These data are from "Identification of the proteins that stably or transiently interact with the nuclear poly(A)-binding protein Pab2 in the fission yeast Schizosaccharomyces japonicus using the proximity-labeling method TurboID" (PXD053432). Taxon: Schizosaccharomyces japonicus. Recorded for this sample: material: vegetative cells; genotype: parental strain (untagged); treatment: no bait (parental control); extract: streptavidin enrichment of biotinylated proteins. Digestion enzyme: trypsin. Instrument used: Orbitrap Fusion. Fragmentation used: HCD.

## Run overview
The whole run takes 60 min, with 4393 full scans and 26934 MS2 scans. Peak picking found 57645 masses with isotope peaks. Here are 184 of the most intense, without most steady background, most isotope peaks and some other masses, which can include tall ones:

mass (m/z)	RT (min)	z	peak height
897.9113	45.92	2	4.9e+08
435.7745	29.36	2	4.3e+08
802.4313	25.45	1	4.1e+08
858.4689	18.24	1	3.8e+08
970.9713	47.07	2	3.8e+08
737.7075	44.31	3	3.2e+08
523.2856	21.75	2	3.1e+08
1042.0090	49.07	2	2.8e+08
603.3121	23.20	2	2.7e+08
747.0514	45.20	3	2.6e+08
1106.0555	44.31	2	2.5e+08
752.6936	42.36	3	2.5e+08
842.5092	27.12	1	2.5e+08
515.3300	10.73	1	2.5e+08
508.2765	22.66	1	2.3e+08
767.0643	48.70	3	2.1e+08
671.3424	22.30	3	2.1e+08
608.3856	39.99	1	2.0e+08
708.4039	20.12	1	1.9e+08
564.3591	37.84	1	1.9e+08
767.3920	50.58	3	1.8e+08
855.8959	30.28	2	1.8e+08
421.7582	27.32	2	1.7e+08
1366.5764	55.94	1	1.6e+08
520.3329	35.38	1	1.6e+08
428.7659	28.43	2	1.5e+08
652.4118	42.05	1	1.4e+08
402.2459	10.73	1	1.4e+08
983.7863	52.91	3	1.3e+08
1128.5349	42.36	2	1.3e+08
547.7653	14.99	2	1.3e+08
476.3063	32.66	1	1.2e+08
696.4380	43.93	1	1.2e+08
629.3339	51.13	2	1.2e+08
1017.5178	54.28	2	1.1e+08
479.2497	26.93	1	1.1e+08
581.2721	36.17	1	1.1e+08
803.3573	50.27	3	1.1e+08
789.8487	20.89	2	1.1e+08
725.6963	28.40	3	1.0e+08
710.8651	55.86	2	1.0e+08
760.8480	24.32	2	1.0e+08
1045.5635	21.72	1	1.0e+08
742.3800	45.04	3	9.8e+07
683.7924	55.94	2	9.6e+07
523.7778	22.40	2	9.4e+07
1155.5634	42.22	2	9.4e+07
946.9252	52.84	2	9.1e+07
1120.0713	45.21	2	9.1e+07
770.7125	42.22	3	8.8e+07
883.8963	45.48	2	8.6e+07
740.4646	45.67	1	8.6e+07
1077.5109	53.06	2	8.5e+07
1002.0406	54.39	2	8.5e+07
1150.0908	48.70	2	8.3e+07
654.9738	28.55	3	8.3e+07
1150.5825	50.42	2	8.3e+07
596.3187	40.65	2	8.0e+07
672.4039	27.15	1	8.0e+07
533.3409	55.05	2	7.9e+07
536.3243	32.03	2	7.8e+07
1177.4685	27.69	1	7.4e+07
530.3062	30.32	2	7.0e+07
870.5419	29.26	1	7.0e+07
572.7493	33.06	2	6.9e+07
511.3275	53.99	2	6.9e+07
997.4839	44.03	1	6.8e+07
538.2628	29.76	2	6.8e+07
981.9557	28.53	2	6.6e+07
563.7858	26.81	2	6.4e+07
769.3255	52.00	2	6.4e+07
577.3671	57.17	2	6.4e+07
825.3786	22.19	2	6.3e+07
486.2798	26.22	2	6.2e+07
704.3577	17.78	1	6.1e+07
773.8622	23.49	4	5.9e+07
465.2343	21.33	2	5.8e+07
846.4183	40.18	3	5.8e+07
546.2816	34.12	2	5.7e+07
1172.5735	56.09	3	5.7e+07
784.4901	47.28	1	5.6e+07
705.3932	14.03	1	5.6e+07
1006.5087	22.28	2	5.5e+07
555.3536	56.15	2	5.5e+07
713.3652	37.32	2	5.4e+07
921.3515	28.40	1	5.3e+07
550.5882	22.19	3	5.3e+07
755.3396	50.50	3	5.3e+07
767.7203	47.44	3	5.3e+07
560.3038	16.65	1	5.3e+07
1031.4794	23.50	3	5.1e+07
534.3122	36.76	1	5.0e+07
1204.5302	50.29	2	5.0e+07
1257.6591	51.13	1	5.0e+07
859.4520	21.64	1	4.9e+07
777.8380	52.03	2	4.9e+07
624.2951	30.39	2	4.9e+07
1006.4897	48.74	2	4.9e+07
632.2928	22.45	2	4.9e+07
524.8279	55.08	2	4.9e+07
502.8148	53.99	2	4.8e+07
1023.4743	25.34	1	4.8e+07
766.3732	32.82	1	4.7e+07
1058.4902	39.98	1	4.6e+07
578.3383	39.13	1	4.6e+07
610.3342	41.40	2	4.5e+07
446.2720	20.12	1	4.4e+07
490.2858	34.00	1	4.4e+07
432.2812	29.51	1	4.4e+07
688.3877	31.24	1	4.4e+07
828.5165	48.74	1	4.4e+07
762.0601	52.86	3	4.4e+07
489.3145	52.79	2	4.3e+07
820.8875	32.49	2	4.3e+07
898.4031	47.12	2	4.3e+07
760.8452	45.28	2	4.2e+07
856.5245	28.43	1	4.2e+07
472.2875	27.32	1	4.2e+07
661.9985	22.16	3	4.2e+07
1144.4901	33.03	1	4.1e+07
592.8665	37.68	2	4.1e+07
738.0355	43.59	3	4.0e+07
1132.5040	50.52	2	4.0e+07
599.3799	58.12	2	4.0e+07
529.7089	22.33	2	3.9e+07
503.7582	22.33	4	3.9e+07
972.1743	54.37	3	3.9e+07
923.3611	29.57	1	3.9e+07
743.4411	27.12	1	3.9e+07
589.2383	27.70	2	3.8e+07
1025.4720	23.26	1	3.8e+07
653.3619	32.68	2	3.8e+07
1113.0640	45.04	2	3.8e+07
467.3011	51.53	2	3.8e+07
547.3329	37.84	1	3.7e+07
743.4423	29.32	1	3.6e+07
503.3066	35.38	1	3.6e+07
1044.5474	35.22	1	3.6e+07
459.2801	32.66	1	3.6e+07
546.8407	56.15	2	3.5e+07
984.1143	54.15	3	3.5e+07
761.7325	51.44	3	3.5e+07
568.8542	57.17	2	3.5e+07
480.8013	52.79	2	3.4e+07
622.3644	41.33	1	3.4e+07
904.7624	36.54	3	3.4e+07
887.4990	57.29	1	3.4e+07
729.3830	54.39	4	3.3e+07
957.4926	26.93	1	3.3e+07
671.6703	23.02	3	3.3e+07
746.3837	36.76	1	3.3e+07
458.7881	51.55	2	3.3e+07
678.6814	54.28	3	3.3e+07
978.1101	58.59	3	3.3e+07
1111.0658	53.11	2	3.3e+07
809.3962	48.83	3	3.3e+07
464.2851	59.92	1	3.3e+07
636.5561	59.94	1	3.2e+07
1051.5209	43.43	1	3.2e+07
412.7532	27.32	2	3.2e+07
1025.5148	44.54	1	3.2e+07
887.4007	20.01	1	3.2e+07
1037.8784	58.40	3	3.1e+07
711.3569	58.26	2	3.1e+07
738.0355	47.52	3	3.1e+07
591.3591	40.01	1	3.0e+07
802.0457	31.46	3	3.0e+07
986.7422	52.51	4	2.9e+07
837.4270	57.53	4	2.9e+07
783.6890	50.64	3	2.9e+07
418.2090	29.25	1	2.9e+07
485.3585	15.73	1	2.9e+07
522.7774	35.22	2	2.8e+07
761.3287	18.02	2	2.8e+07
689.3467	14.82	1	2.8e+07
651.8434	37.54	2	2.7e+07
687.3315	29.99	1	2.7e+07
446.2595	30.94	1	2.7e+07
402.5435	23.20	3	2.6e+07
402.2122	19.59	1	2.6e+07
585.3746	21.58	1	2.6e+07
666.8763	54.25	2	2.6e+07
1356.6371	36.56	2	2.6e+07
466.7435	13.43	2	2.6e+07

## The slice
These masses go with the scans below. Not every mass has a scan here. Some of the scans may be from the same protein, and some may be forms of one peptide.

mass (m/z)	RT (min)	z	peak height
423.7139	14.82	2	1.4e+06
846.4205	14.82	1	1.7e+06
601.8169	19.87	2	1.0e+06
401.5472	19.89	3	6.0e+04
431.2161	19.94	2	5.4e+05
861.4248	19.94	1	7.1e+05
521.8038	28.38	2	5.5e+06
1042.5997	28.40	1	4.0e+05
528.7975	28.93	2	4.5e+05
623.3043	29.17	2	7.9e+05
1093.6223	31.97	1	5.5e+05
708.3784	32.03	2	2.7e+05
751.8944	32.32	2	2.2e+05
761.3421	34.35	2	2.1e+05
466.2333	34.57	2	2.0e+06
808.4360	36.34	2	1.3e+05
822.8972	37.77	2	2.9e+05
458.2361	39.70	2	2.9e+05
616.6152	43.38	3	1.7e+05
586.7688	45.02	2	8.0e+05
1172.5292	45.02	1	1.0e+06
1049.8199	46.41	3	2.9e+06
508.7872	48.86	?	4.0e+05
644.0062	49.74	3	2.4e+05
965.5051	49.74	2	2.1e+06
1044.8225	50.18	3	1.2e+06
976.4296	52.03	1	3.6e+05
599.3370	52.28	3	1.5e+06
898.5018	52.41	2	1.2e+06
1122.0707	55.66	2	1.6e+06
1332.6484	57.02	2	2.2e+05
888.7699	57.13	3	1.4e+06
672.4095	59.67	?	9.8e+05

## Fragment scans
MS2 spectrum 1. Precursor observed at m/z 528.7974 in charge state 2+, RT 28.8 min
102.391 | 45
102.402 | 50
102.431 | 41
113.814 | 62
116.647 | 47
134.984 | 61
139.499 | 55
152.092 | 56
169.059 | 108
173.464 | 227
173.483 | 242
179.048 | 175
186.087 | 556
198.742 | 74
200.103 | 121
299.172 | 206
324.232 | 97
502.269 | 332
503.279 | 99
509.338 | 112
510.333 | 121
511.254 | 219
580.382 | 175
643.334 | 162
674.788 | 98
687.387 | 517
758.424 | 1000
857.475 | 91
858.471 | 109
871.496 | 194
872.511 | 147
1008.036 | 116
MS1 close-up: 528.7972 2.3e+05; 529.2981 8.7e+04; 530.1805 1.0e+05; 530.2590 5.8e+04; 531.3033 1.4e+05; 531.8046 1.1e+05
Best candidate: ANIAGKPIIC(cam)
Confidence: near certain
Source protein: Pyruvate kinase (pyk1, B6K173)
Interpreted peaks: 169.06 -> b2-NH3, 179.05 -> y1, 186.09 -> b2, 299.17 -> b3, 502.27 -> y4, 687.39 -> y6, 758.42 -> y7

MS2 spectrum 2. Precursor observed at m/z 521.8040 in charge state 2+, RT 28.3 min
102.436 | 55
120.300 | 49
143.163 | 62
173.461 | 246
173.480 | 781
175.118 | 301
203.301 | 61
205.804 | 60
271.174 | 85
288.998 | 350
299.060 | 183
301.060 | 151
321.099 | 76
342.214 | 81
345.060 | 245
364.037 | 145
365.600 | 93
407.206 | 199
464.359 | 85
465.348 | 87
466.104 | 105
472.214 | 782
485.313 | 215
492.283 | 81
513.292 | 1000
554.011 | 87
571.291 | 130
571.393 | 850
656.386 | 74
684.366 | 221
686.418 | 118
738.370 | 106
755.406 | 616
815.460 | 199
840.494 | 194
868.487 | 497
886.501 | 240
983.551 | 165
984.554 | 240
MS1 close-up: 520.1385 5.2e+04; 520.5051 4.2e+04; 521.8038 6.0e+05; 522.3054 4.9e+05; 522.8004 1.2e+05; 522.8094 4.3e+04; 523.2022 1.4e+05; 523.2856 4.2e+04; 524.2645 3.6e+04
Best candidate: RAEDVLAIR
Confidence: near certain
Source protein: Pyruvate kinase (pyk1, B6K173)
Interpreted peaks: 175.12 -> y1, 271.17 -> y2-NH3, 342.21 -> y3-NH3, 472.21 -> b4, 513.29 -> precursor-NH3^2+, 571.39 -> y5, 684.37 -> b6, 686.42 -> y6, 738.37 -> b7-NH3, 755.41 -> b7, 815.46 -> y7, 840.49 -> a8, 868.49 -> b8, 886.50 -> y8

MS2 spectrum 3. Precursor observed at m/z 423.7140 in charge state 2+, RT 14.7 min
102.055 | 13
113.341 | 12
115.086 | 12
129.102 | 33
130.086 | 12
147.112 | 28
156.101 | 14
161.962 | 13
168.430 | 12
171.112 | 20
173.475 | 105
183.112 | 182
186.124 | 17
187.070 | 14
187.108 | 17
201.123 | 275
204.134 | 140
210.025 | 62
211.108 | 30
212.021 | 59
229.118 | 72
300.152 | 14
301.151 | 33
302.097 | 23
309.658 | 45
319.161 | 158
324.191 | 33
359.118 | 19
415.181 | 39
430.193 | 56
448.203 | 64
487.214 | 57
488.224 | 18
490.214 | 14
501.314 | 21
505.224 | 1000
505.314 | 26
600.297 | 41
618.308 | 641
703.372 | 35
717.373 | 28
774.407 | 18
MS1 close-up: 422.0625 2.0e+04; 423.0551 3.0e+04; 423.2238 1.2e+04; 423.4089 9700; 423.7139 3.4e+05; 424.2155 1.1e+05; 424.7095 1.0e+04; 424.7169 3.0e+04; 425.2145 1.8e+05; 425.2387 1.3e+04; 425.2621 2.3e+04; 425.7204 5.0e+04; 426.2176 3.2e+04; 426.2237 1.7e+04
Best candidate: EVLGEDGK
Confidence: near certain
Source protein: Pyruvate kinase (pyk1, B6K173)
Interpreted peaks: 102.06 -> a1, 129.10 -> y1-H2O, 130.09 -> y1-NH3, 147.11 -> y1, 171.11 -> internal LG, 186.12 -> y2-H2O, 187.07 -> internal GE, 187.11 -> y2-NH3, 201.12 -> a2, 204.13 -> y2, 211.11 -> b2-H2O, 229.12 -> b2, 300.15 -> internal LGE, 301.15 -> y3-H2O, 302.10 -> internal GED, 309.66 -> y6^2+, 319.16 -> y3, 324.19 -> b3-H2O, 359.12 -> internal GEDG, 415.18 -> internal LGED, 430.19 -> y4-H2O, 448.20 -> y4, 487.21 -> y5-H2O, 505.22 -> y5, 600.30 -> y6-H2O, 618.31 -> y6, 717.37 -> y7

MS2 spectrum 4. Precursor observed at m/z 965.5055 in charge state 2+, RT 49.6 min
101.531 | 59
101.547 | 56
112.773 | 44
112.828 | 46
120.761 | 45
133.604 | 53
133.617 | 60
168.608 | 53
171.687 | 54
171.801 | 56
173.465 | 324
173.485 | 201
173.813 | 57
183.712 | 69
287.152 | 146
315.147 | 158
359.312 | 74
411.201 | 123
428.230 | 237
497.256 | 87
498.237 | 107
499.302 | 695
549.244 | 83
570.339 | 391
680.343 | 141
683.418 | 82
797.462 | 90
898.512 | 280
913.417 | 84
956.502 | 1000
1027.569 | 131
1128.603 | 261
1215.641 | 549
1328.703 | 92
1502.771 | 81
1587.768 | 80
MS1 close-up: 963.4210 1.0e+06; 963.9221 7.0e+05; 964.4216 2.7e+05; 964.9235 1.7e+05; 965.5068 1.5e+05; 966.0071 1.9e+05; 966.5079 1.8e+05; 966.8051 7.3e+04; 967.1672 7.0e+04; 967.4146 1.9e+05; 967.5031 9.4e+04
Best candidate: QWLSSLSTETNIAPINR
Confidence: near certain
Source protein: Pyruvate kinase (pyk1, B6K173)
Interpreted peaks: 287.15 -> a2, 315.15 -> b2, 411.20 -> b3-NH3, 428.23 -> b3, 497.26 -> b4-H2O, 498.24 -> b4-NH3, 499.30 -> y4, 570.34 -> y5, 683.42 -> y6, 797.46 -> y7, 898.51 -> y8, 956.50 -> precursor-H2O^2+, 1027.57 -> y9, 1128.60 -> y10, 1215.64 -> y11, 1328.70 -> y12, 1502.77 -> y14

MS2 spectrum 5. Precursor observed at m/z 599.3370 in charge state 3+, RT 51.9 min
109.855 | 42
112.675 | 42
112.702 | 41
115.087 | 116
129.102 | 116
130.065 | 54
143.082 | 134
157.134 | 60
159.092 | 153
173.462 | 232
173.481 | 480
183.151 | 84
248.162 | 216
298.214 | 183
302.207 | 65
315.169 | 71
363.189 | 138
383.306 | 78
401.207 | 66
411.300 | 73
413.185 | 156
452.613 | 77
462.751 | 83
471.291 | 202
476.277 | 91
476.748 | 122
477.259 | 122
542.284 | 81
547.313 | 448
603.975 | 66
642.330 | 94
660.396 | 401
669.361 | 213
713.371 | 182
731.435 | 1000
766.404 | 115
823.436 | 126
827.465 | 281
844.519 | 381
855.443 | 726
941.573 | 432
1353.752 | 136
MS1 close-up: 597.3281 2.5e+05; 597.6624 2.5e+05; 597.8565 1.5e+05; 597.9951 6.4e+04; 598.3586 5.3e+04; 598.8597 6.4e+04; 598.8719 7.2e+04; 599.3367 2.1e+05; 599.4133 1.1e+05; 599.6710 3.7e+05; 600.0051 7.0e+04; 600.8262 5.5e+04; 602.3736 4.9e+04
Best candidate: AAATKPEWPLAIALDTK
Confidence: near certain
Source protein: Pyruvate kinase (pyk1, B6K173)
Interpreted peaks: 115.09 -> a2, 129.10 -> y1-H2O, 143.08 -> b2, 159.09 -> W immonium, 248.16 -> y2, 298.21 -> internal LAI, 315.17 -> b4, 363.19 -> y3, 401.21 -> internal ALDT, 413.19 -> internal PEW, 471.29 -> y9^2+, 476.28 -> y4, 476.75 -> b9^2+, 547.31 -> y5, 660.40 -> y6, 669.36 -> b7, 731.44 -> y7, 827.47 -> y15^2+, 844.52 -> y8, 855.44 -> b8, 941.57 -> y9, 1353.75 -> y12

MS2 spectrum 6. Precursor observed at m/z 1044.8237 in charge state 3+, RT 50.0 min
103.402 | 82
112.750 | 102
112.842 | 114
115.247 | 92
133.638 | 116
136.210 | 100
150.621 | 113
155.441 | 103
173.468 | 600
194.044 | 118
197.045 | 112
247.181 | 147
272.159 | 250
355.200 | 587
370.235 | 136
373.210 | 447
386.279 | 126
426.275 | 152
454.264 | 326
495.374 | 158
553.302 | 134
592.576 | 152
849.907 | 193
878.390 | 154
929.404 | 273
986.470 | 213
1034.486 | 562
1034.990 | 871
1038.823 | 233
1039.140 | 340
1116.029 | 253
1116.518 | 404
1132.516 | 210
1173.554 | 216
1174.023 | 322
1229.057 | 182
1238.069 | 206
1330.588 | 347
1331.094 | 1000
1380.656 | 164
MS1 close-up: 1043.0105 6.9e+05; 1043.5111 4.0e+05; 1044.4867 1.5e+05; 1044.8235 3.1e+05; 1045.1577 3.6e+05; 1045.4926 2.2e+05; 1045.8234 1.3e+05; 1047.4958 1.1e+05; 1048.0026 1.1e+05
Best candidate: TGLTVGEQDYPISAGHEMIFTTDDAYATK isolated at M+1
Confidence: very likely
Source protein: Pyruvate kinase (pyk1, B6K173)
Interpreted peaks: 272.16 -> b3, 355.20 -> b4-H2O, 373.21 -> b4, 454.26 -> b5-H2O, 553.30 -> y5, 929.40 -> y17^2+, 1034.49 -> y19^2+, 1034.99 -> y19^2+ iso1, 1038.82 -> precursor-NH3^3+, 1116.03 -> y20^2+, 1132.52 -> y10, 1173.55 -> y21^2+, 1229.06 -> y22-NH3^2+, 1330.59 -> y24^2+, 1331.09 -> y24^2+ iso1

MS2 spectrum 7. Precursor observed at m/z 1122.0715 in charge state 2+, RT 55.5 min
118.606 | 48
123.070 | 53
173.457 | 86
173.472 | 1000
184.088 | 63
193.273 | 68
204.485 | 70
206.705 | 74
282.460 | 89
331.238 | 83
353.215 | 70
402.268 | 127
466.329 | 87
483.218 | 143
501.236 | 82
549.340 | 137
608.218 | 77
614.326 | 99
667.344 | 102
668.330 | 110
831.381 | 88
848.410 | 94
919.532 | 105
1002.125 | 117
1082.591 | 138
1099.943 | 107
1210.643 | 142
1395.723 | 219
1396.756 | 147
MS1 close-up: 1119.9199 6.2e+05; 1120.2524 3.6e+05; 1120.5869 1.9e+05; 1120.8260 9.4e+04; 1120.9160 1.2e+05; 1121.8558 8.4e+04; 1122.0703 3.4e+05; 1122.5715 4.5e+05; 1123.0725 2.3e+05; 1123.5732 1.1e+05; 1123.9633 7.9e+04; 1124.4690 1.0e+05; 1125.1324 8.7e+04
Best candidate: VAENSIAYGQQYQELFAIAK
Confidence: very likely
Source protein: Pyruvate kinase (pyk1, B6K173)
Interpreted peaks: 331.24 -> y3, 402.27 -> y4, 483.22 -> b5-H2O, 501.24 -> b5, 549.34 -> y5, 614.33 -> b6, 667.34 -> b7-H2O, 668.33 -> b7-NH3, 831.38 -> b8-NH3, 848.41 -> b8, 919.53 -> y8, 1082.59 -> y9, 1210.64 -> y10, 1395.72 -> y12

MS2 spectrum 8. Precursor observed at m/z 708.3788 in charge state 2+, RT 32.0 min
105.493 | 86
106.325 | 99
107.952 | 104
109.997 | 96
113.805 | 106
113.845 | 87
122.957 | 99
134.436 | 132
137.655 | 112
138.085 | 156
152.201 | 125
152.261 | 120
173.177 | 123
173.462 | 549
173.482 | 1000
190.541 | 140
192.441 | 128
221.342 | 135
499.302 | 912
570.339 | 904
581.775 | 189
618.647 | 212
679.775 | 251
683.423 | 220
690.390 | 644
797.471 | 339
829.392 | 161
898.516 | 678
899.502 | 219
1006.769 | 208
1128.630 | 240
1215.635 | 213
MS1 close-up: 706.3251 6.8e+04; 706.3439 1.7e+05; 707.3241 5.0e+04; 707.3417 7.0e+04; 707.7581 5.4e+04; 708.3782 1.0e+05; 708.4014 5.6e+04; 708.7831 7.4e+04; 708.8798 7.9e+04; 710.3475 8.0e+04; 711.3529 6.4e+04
Relative to scan 4, this peptide measures about 514.25 Da lighter. Shared peaks include that scan's y4, y5, y6, y7, y8 and y11.
Best candidate: SLSTETNIAPINR
Confidence: near certain
Source protein: Pyruvate kinase (pyk1, B6K173)
Interpreted peaks: 499.30 -> y4, 570.34 -> y5, 683.42 -> y6, 797.47 -> y7, 829.39 -> b8-NH3, 898.52 -> y8, 1215.64 -> y11

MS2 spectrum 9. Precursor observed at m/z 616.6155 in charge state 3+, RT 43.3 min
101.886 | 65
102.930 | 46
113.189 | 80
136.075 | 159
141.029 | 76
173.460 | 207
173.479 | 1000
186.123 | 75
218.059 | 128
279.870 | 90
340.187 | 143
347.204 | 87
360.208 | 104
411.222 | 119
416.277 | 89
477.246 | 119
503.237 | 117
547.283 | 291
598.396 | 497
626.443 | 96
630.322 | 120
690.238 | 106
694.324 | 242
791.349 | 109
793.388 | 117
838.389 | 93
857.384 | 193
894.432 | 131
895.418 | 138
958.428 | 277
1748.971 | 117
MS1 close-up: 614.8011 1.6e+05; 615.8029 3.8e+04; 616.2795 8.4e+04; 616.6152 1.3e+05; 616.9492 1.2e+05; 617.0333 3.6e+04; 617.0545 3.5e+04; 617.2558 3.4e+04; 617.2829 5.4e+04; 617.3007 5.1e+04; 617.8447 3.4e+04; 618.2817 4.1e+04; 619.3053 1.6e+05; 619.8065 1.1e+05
Best candidate: GC(cam)YPIEAVTYM(ox)AETAR
Confidence: very likely
Source protein: Pyruvate kinase (pyk1, B6K173)
Interpreted peaks: 136.08 -> Y immonium, 218.06 -> b2, 340.19 -> internal PIE, 347.20 -> y3, 411.22 -> internal PIEA, 547.28 -> y5, 630.32 -> y6-CH4SO, 694.32 -> y6, 791.35 -> b7, 793.39 -> y7-CH4SO, 857.38 -> y7, 894.43 -> y8-CH4SO, 958.43 -> y8

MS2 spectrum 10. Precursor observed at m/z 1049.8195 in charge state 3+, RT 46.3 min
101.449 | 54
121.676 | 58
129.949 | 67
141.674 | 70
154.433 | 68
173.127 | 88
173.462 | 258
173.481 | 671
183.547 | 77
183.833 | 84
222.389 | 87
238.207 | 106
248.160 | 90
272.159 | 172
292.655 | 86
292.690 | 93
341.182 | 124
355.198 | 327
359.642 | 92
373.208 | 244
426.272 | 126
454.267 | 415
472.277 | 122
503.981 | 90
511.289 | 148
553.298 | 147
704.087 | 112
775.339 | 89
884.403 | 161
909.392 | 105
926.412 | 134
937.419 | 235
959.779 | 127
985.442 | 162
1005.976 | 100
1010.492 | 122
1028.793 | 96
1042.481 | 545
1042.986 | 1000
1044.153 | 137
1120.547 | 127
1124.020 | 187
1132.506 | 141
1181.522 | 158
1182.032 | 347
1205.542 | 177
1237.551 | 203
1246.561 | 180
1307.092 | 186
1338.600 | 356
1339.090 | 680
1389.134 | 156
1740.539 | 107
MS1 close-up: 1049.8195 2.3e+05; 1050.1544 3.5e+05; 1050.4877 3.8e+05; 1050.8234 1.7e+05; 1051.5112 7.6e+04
Best candidate: TGLTVGEQDYPISAGHEM(ox)IFTTDDAYATK
Confidence: very likely
Source protein: Pyruvate kinase (pyk1, B6K173)
Interpreted peaks: 248.16 -> y2, 272.16 -> b3, 355.20 -> b4-H2O, 373.21 -> b4, 454.27 -> b5-H2O, 472.28 -> b5, 511.29 -> b6-H2O, 553.30 -> y5, 884.40 -> y8, 937.42 -> y17^2+, 985.44 -> y9, 1010.49 -> y19-CH4SO^2+, 1042.48 -> y19^2+, 1042.99 -> y19^2+ iso1, 1044.15 -> precursor-NH3^3+, 1124.02 -> y20^2+, 1132.51 -> y10, 1181.52 -> y21^2+, 1182.03 -> y21^2+ iso1, 1338.60 -> y24^2+, 1339.09 -> y24^2+ iso1

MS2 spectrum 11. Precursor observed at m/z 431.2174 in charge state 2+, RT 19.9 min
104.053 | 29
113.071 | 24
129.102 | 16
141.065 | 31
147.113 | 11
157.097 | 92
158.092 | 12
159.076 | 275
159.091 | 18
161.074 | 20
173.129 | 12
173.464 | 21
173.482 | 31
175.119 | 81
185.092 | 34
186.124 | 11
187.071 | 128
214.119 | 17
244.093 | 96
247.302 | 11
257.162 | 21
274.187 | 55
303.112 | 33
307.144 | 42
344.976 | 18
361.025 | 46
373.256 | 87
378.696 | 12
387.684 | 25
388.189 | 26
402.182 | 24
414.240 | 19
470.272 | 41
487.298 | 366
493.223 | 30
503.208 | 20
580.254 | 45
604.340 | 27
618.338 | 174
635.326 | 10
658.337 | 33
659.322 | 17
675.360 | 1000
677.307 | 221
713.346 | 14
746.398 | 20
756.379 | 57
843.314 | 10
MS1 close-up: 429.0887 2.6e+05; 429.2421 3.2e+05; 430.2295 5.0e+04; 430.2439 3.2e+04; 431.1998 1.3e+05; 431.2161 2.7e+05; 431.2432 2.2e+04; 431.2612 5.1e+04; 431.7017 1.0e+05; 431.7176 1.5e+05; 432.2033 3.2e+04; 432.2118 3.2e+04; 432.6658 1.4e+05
Best candidate: DAGMNVVR
Confidence: near certain
Source protein: Pyruvate kinase (pyk1, B6K173)
Interpreted peaks: 104.05 -> M immonium, 158.09 -> y1-NH3, 159.08 -> a2, 175.12 -> y1, 186.12 -> internal NV-CO, 187.07 -> b2, 214.12 -> internal NV, 244.09 -> b3, 257.16 -> y2-NH3, 274.19 -> y2, 303.11 -> internal GMN, 373.26 -> y3, 402.18 -> internal GMNV, 470.27 -> y4-NH3, 487.30 -> y4, 618.34 -> y5, 658.34 -> y6-NH3, 675.36 -> y6, 746.40 -> y7

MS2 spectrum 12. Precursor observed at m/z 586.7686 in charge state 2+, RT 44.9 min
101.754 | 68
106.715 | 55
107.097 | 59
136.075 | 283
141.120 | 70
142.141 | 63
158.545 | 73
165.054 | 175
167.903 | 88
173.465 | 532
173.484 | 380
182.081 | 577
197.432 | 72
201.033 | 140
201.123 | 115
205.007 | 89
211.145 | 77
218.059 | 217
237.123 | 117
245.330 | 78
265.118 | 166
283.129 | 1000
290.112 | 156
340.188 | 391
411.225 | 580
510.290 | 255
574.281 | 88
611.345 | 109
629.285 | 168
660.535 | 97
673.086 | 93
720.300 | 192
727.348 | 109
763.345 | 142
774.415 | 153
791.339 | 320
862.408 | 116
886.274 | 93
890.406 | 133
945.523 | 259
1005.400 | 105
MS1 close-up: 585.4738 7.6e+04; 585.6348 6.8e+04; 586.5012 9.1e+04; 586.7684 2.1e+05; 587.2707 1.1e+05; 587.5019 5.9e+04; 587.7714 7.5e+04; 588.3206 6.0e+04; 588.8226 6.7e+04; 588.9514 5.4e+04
Compared with scan 9, this peptide measures about 675.30 Da lighter. Recurring here: scan 9's b2 and b7. Shifted by that mass: scan 9's y7 to 182.08 (y1 here), y8 to 283.13 (y2 here).
Best candidate: GC(cam)YPIEAVTY
Confidence: near certain
Source protein: Pyruvate kinase (pyk1, B6K173)
Interpreted peaks: 136.08 -> Y immonium, 182.08 -> y1, 218.06 -> b2, 265.12 -> y2-H2O, 283.13 -> y2, 340.19 -> internal PIE, 411.23 -> internal PIEA, 510.29 -> internal PIEAV, 720.30 -> b6, 763.35 -> a7, 791.34 -> b7, 862.41 -> a8, 890.41 -> b8

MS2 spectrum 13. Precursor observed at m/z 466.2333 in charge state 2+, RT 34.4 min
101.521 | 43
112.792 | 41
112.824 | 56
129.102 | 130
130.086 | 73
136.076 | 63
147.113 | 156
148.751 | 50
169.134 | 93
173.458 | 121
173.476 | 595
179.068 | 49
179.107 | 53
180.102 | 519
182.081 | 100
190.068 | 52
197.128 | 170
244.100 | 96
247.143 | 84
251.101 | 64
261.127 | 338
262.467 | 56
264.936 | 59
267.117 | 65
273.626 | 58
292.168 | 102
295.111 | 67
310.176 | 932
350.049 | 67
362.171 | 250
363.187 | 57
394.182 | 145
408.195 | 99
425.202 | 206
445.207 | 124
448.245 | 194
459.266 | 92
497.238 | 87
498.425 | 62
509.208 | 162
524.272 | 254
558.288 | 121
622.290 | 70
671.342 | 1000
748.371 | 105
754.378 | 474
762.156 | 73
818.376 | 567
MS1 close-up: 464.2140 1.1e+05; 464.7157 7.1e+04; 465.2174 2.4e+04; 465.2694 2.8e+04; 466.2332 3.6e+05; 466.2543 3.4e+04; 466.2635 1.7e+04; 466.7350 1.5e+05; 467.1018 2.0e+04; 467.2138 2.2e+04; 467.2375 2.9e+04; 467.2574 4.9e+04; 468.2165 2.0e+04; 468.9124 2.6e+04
Best candidate: IM(ox)FVDYK
Confidence: near certain
Source protein: Pyruvate kinase (pyk1, B6K173)
Interpreted peaks: 129.10 -> y1-H2O, 130.09 -> y1-NH3, 136.08 -> Y immonium, 147.11 -> y1, 197.13 -> b2-CH4SO, 247.14 -> internal FV, 261.13 -> b2, 267.12 -> internal M(ox)F-CO, 292.17 -> y2-H2O, 295.11 -> internal M(ox)F, 310.18 -> y2, 362.17 -> internal FVD, 394.18 -> internal M(ox)FV, 408.20 -> b3, 425.20 -> y3, 509.21 -> internal M(ox)FVD, 524.27 -> y4, 622.29 -> b5, 671.34 -> y5, 754.38 -> y6-CH4SO, 818.38 -> y6

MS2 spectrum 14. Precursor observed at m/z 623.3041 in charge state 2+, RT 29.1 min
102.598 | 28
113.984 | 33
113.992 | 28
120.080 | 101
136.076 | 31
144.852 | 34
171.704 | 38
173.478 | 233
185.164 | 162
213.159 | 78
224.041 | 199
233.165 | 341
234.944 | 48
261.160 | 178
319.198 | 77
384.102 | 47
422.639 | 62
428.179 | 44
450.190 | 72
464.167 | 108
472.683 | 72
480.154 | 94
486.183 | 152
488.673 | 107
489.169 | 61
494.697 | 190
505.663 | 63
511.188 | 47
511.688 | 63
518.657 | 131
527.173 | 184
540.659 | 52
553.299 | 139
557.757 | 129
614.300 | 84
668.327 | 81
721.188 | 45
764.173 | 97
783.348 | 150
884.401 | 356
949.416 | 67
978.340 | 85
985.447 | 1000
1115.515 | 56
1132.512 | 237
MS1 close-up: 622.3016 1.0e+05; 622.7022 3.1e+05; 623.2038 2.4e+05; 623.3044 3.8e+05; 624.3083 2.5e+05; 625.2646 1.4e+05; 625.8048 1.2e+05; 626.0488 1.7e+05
Against scan 10, this peptide measures about 1901.84 Da lighter. The peaks in common include scan 10's y5, y8, y9 and y10.
Best candidate: IFTTDDAYATK
Confidence: near certain
Source protein: Pyruvate kinase (pyk1, B6K173)
Interpreted peaks: 120.08 -> F immonium, 136.08 -> Y immonium, 233.17 -> a2, 261.16 -> b2, 319.20 -> y3, 553.30 -> y5, 557.76 -> y10-H2O^2+, 614.30 -> precursor-H2O^2+, 668.33 -> y6, 783.35 -> y7, 884.40 -> y8, 985.45 -> y9, 1132.51 -> y10

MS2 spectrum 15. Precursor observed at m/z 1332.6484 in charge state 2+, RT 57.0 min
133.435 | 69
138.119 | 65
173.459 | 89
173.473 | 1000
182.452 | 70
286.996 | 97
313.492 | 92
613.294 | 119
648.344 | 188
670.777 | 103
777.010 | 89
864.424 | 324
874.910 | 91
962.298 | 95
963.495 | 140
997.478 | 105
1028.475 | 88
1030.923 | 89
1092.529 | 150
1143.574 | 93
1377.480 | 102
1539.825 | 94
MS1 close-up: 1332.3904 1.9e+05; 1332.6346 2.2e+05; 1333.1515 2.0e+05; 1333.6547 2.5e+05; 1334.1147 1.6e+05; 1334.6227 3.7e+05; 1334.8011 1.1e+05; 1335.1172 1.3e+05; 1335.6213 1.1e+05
Best candidate: IENQQGVNNFDSILEVTDGVM(ox)VAR
Confidence: very likely
Source protein: Pyruvate kinase (pyk1, B6K173)
Interpreted peaks: 613.29 -> b5, 648.34 -> y6, 864.42 -> y8, 963.50 -> y9, 997.48 -> b9, 1092.53 -> y10

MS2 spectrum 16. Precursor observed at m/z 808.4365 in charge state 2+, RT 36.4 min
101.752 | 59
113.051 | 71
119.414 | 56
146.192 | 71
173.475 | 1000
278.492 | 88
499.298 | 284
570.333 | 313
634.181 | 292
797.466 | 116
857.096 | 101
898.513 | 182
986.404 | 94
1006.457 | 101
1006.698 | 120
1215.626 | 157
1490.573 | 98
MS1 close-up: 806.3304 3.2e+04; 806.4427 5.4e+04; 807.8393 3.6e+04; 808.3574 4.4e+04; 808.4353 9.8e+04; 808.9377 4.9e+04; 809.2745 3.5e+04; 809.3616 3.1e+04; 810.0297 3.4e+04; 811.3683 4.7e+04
Relative to scan 8, the neutral mass is about 200.12 Da heavier. The peaks in common include that scan's y4, y5, y7, y8 and y11.
Best candidate: LSSLSTETNIAPINR
Confidence: very likely
Source protein: Pyruvate kinase (pyk1, B6K173)
Interpreted peaks: 499.30 -> y4, 570.33 -> y5, 797.47 -> y7, 898.51 -> y8, 1215.63 -> y11

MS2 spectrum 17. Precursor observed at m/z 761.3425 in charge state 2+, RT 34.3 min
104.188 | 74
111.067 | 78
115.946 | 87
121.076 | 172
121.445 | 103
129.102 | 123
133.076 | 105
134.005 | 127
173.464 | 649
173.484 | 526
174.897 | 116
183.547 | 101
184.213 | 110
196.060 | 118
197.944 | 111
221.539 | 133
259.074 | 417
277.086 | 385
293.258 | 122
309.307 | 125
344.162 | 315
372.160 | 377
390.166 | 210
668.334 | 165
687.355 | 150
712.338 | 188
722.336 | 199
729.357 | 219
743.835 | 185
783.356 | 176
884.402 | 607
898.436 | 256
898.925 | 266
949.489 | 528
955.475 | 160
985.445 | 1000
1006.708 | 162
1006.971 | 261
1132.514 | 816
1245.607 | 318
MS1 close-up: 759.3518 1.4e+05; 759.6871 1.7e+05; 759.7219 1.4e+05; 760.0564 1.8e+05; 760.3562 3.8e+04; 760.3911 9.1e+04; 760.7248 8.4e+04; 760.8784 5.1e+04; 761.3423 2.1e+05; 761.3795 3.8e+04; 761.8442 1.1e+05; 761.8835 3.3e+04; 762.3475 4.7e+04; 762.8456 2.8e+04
Compared with scan 10, this peptide measures about 1625.77 Da lighter. Shared peaks include that scan's y8, y9 and y10.
Best candidate: EM(ox)IFTTDDAYATK
Confidence: near certain
Source protein: Pyruvate kinase (pyk1, B6K173)
Interpreted peaks: 129.10 -> y1-H2O, 259.07 -> b2-H2O, 277.09 -> b2, 372.16 -> b3-H2O, 390.17 -> b3, 668.33 -> y6, 783.36 -> y7, 884.40 -> y8, 985.45 -> y9, 1132.51 -> y10, 1245.61 -> y11

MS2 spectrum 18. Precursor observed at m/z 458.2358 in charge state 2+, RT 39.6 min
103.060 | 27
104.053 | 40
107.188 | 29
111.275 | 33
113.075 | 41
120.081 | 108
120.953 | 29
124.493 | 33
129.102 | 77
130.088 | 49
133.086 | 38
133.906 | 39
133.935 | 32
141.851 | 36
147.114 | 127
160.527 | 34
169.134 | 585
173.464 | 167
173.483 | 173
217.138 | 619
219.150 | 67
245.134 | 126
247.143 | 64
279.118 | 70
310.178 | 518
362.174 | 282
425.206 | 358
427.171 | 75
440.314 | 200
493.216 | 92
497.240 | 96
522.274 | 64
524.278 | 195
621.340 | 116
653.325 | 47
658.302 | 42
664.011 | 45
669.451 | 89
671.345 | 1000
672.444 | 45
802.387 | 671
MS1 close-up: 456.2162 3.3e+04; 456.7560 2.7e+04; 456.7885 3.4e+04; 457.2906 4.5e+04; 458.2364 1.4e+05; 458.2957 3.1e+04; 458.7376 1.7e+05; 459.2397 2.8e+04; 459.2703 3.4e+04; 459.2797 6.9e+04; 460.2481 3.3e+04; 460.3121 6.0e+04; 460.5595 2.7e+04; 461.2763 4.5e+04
Against scan 13, this peptide measures about 16.00 Da lighter. Recurring here: scan 13's y1, y2, y3, y4 and y5. Shifted by that mass: scan 13's b2 to 245.13, y6 to 802.39.
Best candidate: IMFVDYK
Confidence: near certain
Source protein: Pyruvate kinase (pyk1, B6K173)
Interpreted peaks: 104.05 -> M immonium, 120.08 -> F immonium, 129.10 -> y1-H2O, 130.09 -> y1-NH3, 147.11 -> y1, 217.14 -> a2, 245.13 -> b2, 279.12 -> internal MF, 310.18 -> y2, 362.17 -> internal FVD, 425.21 -> y3, 493.22 -> internal MFVD, 524.28 -> y4, 671.35 -> y5, 802.39 -> y6

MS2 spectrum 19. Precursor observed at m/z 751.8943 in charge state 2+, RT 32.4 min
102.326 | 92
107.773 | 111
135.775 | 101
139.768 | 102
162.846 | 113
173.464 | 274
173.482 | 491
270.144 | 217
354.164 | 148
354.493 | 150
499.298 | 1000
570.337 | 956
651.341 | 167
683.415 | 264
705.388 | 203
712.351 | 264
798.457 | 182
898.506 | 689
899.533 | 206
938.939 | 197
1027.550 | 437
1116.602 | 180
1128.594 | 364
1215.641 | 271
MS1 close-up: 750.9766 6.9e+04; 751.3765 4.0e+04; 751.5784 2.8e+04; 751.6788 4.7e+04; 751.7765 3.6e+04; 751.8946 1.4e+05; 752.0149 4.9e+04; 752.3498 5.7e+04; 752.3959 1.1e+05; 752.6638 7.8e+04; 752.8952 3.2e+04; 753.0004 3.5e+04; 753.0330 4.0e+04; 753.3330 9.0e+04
Compared with scan 8, this peptide measures about 87.03 Da heavier. Recurring here: that scan's y4, y5, y6, y8 and y11.
Best candidate: SSLSTETNIAPINR
Confidence: near certain
Source protein: Pyruvate kinase (pyk1, B6K173)
Interpreted peaks: 270.14 -> b3-H2O, 499.30 -> y4, 570.34 -> y5, 683.42 -> y6, 898.51 -> y8, 1027.55 -> y9, 1128.59 -> y10, 1215.64 -> y11

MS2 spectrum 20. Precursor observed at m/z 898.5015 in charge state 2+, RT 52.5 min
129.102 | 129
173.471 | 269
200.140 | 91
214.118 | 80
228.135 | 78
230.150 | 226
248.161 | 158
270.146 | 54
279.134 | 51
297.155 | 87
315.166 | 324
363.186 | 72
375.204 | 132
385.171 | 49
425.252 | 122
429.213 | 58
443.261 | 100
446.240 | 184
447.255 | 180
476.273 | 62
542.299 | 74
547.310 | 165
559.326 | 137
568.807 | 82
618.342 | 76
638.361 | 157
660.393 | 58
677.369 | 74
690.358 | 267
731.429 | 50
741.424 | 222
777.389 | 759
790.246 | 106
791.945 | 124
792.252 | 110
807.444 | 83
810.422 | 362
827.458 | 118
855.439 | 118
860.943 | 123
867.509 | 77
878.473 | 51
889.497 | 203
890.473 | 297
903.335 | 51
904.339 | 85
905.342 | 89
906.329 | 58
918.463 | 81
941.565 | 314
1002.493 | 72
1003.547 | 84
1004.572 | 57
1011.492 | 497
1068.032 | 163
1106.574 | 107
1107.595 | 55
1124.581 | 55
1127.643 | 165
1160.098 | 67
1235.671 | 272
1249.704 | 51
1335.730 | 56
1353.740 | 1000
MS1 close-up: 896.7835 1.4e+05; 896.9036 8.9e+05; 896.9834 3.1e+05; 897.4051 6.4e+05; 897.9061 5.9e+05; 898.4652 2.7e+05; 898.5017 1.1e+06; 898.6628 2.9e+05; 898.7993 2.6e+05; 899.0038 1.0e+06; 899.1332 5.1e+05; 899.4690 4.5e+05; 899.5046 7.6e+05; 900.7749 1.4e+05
Same neutral mass as scan 5, in a different charge state. The peaks in common include that scan's y3, y4, y5, y6, y7, y9, y12 and y15^2+.
Best candidate: AAATKPEWPLAIALDTK
Confidence: near certain
Source protein: Pyruvate kinase (pyk1, B6K173)
Interpreted peaks: 129.10 -> y1-H2O, 214.12 -> b3, 230.15 -> y2-H2O, 248.16 -> y2, 297.16 -> b4-H2O, 315.17 -> b4, 363.19 -> y3, 425.25 -> b5-H2O, 443.26 -> b5, 476.27 -> y4, 547.31 -> y5, 568.81 -> b11^2+, 660.39 -> y6, 677.37 -> y12^2+, 731.43 -> y7, 741.42 -> y13^2+, 791.95 -> y14^2+, 827.46 -> y15^2+, 855.44 -> b8, 889.50 -> precursor-H2O^2+, 941.57 -> y9, 1127.64 -> y10, 1249.70 -> b12, 1335.73 -> y12-H2O, 1353.74 -> y12
Apparently also in the isolation window: NLFALLGEDTPSEAPAAETKPTPAPR [z=3] - 228.14 -> b2, 375.20 -> b3, 446.24 -> b4, 559.33 -> b5, 638.36 -> y6, 867.51 -> y8, 1235.67 -> y12

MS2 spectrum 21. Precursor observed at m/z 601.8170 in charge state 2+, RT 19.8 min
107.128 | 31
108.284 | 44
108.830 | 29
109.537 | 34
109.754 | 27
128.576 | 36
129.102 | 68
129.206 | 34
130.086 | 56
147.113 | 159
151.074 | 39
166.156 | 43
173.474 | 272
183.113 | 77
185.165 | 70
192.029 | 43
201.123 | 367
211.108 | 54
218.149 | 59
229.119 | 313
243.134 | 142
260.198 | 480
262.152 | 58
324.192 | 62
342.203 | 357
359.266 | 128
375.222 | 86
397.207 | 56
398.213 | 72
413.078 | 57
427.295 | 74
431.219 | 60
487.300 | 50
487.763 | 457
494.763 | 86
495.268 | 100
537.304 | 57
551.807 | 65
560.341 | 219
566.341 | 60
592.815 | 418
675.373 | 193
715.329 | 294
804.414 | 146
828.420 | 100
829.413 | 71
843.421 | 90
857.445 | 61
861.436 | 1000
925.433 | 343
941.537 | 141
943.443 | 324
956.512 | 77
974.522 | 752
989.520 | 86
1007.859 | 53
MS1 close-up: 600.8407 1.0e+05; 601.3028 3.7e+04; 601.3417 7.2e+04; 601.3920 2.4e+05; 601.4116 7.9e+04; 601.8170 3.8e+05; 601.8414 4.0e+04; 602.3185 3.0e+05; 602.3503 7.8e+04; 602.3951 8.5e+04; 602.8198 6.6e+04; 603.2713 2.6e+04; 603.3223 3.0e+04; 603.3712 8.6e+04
Compared with scan 3, this peptide measures about 356.21 Da heavier. Shared peaks include that scan's b2 and y1. Moved by the same mass: that scan's y2 to 560.34 (y5 here), y3 to 675.37 (y6 here), y4 to 804.41 (y7 here), y5 to 861.44 (y8 here), y6 to 974.52 (y9 here).
Best candidate: EVLGEDGKDIK
Confidence: near certain
Source protein: Pyruvate kinase (pyk1, B6K173)
Interpreted peaks: 129.10 -> y1-H2O, 130.09 -> y1-NH3, 147.11 -> y1, 201.12 -> a2, 211.11 -> b2-H2O, 229.12 -> b2, 260.20 -> y2, 324.19 -> b3-H2O, 342.20 -> b3, 375.22 -> y3, 431.22 -> y8^2+, 487.76 -> y9^2+, 537.30 -> y10^2+, 560.34 -> y5, 592.82 -> precursor-H2O^2+, 675.37 -> y6, 804.41 -> y7, 828.42 -> b8, 843.42 -> y8-H2O, 861.44 -> y8, 925.43 -> b9-H2O, 943.44 -> b9, 956.51 -> y9-H2O, 974.52 -> y9

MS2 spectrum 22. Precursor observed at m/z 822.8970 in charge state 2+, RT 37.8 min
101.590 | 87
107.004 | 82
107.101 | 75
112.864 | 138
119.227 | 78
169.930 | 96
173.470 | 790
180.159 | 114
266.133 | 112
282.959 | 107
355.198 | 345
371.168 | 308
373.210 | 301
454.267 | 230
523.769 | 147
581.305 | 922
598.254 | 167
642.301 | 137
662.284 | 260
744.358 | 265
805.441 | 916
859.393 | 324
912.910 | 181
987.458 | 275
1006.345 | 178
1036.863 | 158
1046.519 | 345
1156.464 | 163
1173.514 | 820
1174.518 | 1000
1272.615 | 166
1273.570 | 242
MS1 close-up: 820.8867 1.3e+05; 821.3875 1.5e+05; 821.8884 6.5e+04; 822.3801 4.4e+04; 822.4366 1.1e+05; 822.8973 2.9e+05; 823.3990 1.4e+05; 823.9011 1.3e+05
Best candidate: TGLTVGEQDYPISAGH
Confidence: very likely
Source protein: Pyruvate kinase (pyk1, B6K173)
Interpreted peaks: 355.20 -> b4-H2O, 371.17 -> y4, 373.21 -> b4, 454.27 -> b5-H2O, 581.31 -> y6, 744.36 -> y7, 859.39 -> y8, 987.46 -> y9, 1173.51 -> y11, 1174.52 -> y11 iso1

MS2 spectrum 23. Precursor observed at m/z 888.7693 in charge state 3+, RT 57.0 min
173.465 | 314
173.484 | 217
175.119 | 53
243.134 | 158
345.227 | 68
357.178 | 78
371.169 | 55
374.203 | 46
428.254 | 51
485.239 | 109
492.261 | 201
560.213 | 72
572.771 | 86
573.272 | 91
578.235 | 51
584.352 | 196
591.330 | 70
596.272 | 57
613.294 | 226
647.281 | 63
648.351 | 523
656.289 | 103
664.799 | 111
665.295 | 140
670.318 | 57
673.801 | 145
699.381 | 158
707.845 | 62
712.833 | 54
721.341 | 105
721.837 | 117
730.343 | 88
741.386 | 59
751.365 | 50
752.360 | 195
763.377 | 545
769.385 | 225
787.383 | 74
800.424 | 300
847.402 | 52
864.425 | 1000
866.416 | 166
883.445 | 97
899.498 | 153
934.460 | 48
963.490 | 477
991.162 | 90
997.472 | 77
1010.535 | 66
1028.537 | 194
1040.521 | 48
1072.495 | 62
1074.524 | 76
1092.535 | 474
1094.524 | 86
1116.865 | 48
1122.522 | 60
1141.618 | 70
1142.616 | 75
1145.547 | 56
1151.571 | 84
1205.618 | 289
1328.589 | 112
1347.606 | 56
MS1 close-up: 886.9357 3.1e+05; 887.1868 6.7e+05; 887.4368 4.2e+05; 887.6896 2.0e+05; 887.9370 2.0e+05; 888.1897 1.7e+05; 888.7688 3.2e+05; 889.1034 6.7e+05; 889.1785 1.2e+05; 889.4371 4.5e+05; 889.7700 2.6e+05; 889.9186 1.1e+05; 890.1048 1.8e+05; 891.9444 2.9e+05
Same neutral mass as scan 15, in a different charge state and at about the same time. The peaks in common include scan 15's b5, b9, y6, y8, y9 and y10.
Best candidate: IENQQGVNNFDSILEVTDGVM(ox)VAR
Confidence: near certain
Source protein: Pyruvate kinase (pyk1, B6K173)
Interpreted peaks: 175.12 -> y1, 243.13 -> b2, 345.23 -> y3, 357.18 -> b3, 371.17 -> internal NQQ, 485.24 -> b4, 492.26 -> y4, 584.35 -> y6-CH4SO, 591.33 -> y5, 596.27 -> b5-NH3, 613.29 -> b5, 648.35 -> y6, 670.32 -> b6, 699.38 -> y7-CH4SO, 741.39 -> a7, 752.36 -> b7-NH3, 763.38 -> y7, 769.39 -> b7, 800.42 -> y8-CH4SO, 847.40 -> y8-NH3, 864.43 -> y8, 899.50 -> y9-CH4SO, 963.49 -> y9, 997.47 -> b9, 1028.54 -> y10-CH4SO, 1074.52 -> y10-H2O, 1092.54 -> y10, 1141.62 -> y11-CH4SO, 1142.62 -> y11-CH4SO iso1, 1205.62 -> y11, 1328.59 -> b12-H2O

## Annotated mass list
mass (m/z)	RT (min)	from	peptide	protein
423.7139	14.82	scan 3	EVLGEDGK	pyk1
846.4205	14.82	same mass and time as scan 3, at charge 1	EVLGEDGK	pyk1
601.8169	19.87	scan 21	EVLGEDGKDIK	pyk1
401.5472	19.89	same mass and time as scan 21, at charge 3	EVLGEDGKDIK	pyk1
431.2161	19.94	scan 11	DAGMNVVR	pyk1
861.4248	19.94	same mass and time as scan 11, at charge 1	DAGMNVVR	pyk1
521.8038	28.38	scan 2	RAEDVLAIR	pyk1
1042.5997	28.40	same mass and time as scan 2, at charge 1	RAEDVLAIR	pyk1
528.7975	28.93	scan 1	ANIAGKPIIC(cam)	pyk1
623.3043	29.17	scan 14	IFTTDDAYATK	pyk1
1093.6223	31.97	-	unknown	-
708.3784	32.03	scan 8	SLSTETNIAPINR	pyk1
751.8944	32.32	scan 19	SSLSTETNIAPINR	pyk1
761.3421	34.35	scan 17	EM(ox)IFTTDDAYATK	pyk1
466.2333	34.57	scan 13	IM(ox)FVDYK	pyk1
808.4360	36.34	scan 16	LSSLSTETNIAPINR	pyk1
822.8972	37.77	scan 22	TGLTVGEQDYPISAGH	pyk1
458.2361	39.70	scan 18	IMFVDYK	pyk1
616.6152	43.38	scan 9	GC(cam)YPIEAVTYM(ox)AETAR	pyk1
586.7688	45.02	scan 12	GC(cam)YPIEAVTY	pyk1
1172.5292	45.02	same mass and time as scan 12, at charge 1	GC(cam)YPIEAVTY	pyk1
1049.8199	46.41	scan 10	TGLTVGEQDYPISAGHEM(ox)IFTTDDAYATK	pyk1
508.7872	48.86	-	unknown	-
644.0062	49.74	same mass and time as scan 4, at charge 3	QWLSSLSTETNIAPINR	pyk1
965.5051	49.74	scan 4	QWLSSLSTETNIAPINR	pyk1
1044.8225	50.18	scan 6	TGLTVGEQDYPISAGHEMIFTTDDAYATK isolated at M+1	pyk1
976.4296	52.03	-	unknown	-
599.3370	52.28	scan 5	AAATKPEWPLAIALDTK	pyk1
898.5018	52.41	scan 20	AAATKPEWPLAIALDTK	pyk1
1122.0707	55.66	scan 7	VAENSIAYGQQYQELFAIAK	pyk1
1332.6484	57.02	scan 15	IENQQGVNNFDSILEVTDGVM(ox)VAR	pyk1
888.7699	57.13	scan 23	IENQQGVNNFDSILEVTDGVM(ox)VAR	pyk1
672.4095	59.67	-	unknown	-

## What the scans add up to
- Scans 1, 2, 3, 4, 5, 6, 7, 8, 9, 10, 11, 12, 13, 14, 15, 16, 17, 18, 19, 20, 21, 22 and 23: 19 peptides of Pyruvate kinase (pyk1, B6K173). These scans cover residues 10-26, 49-56, 77-93, 99-127, 132-138, 224-243, 248-271, 294-303 and 345-380 of its 511 residues.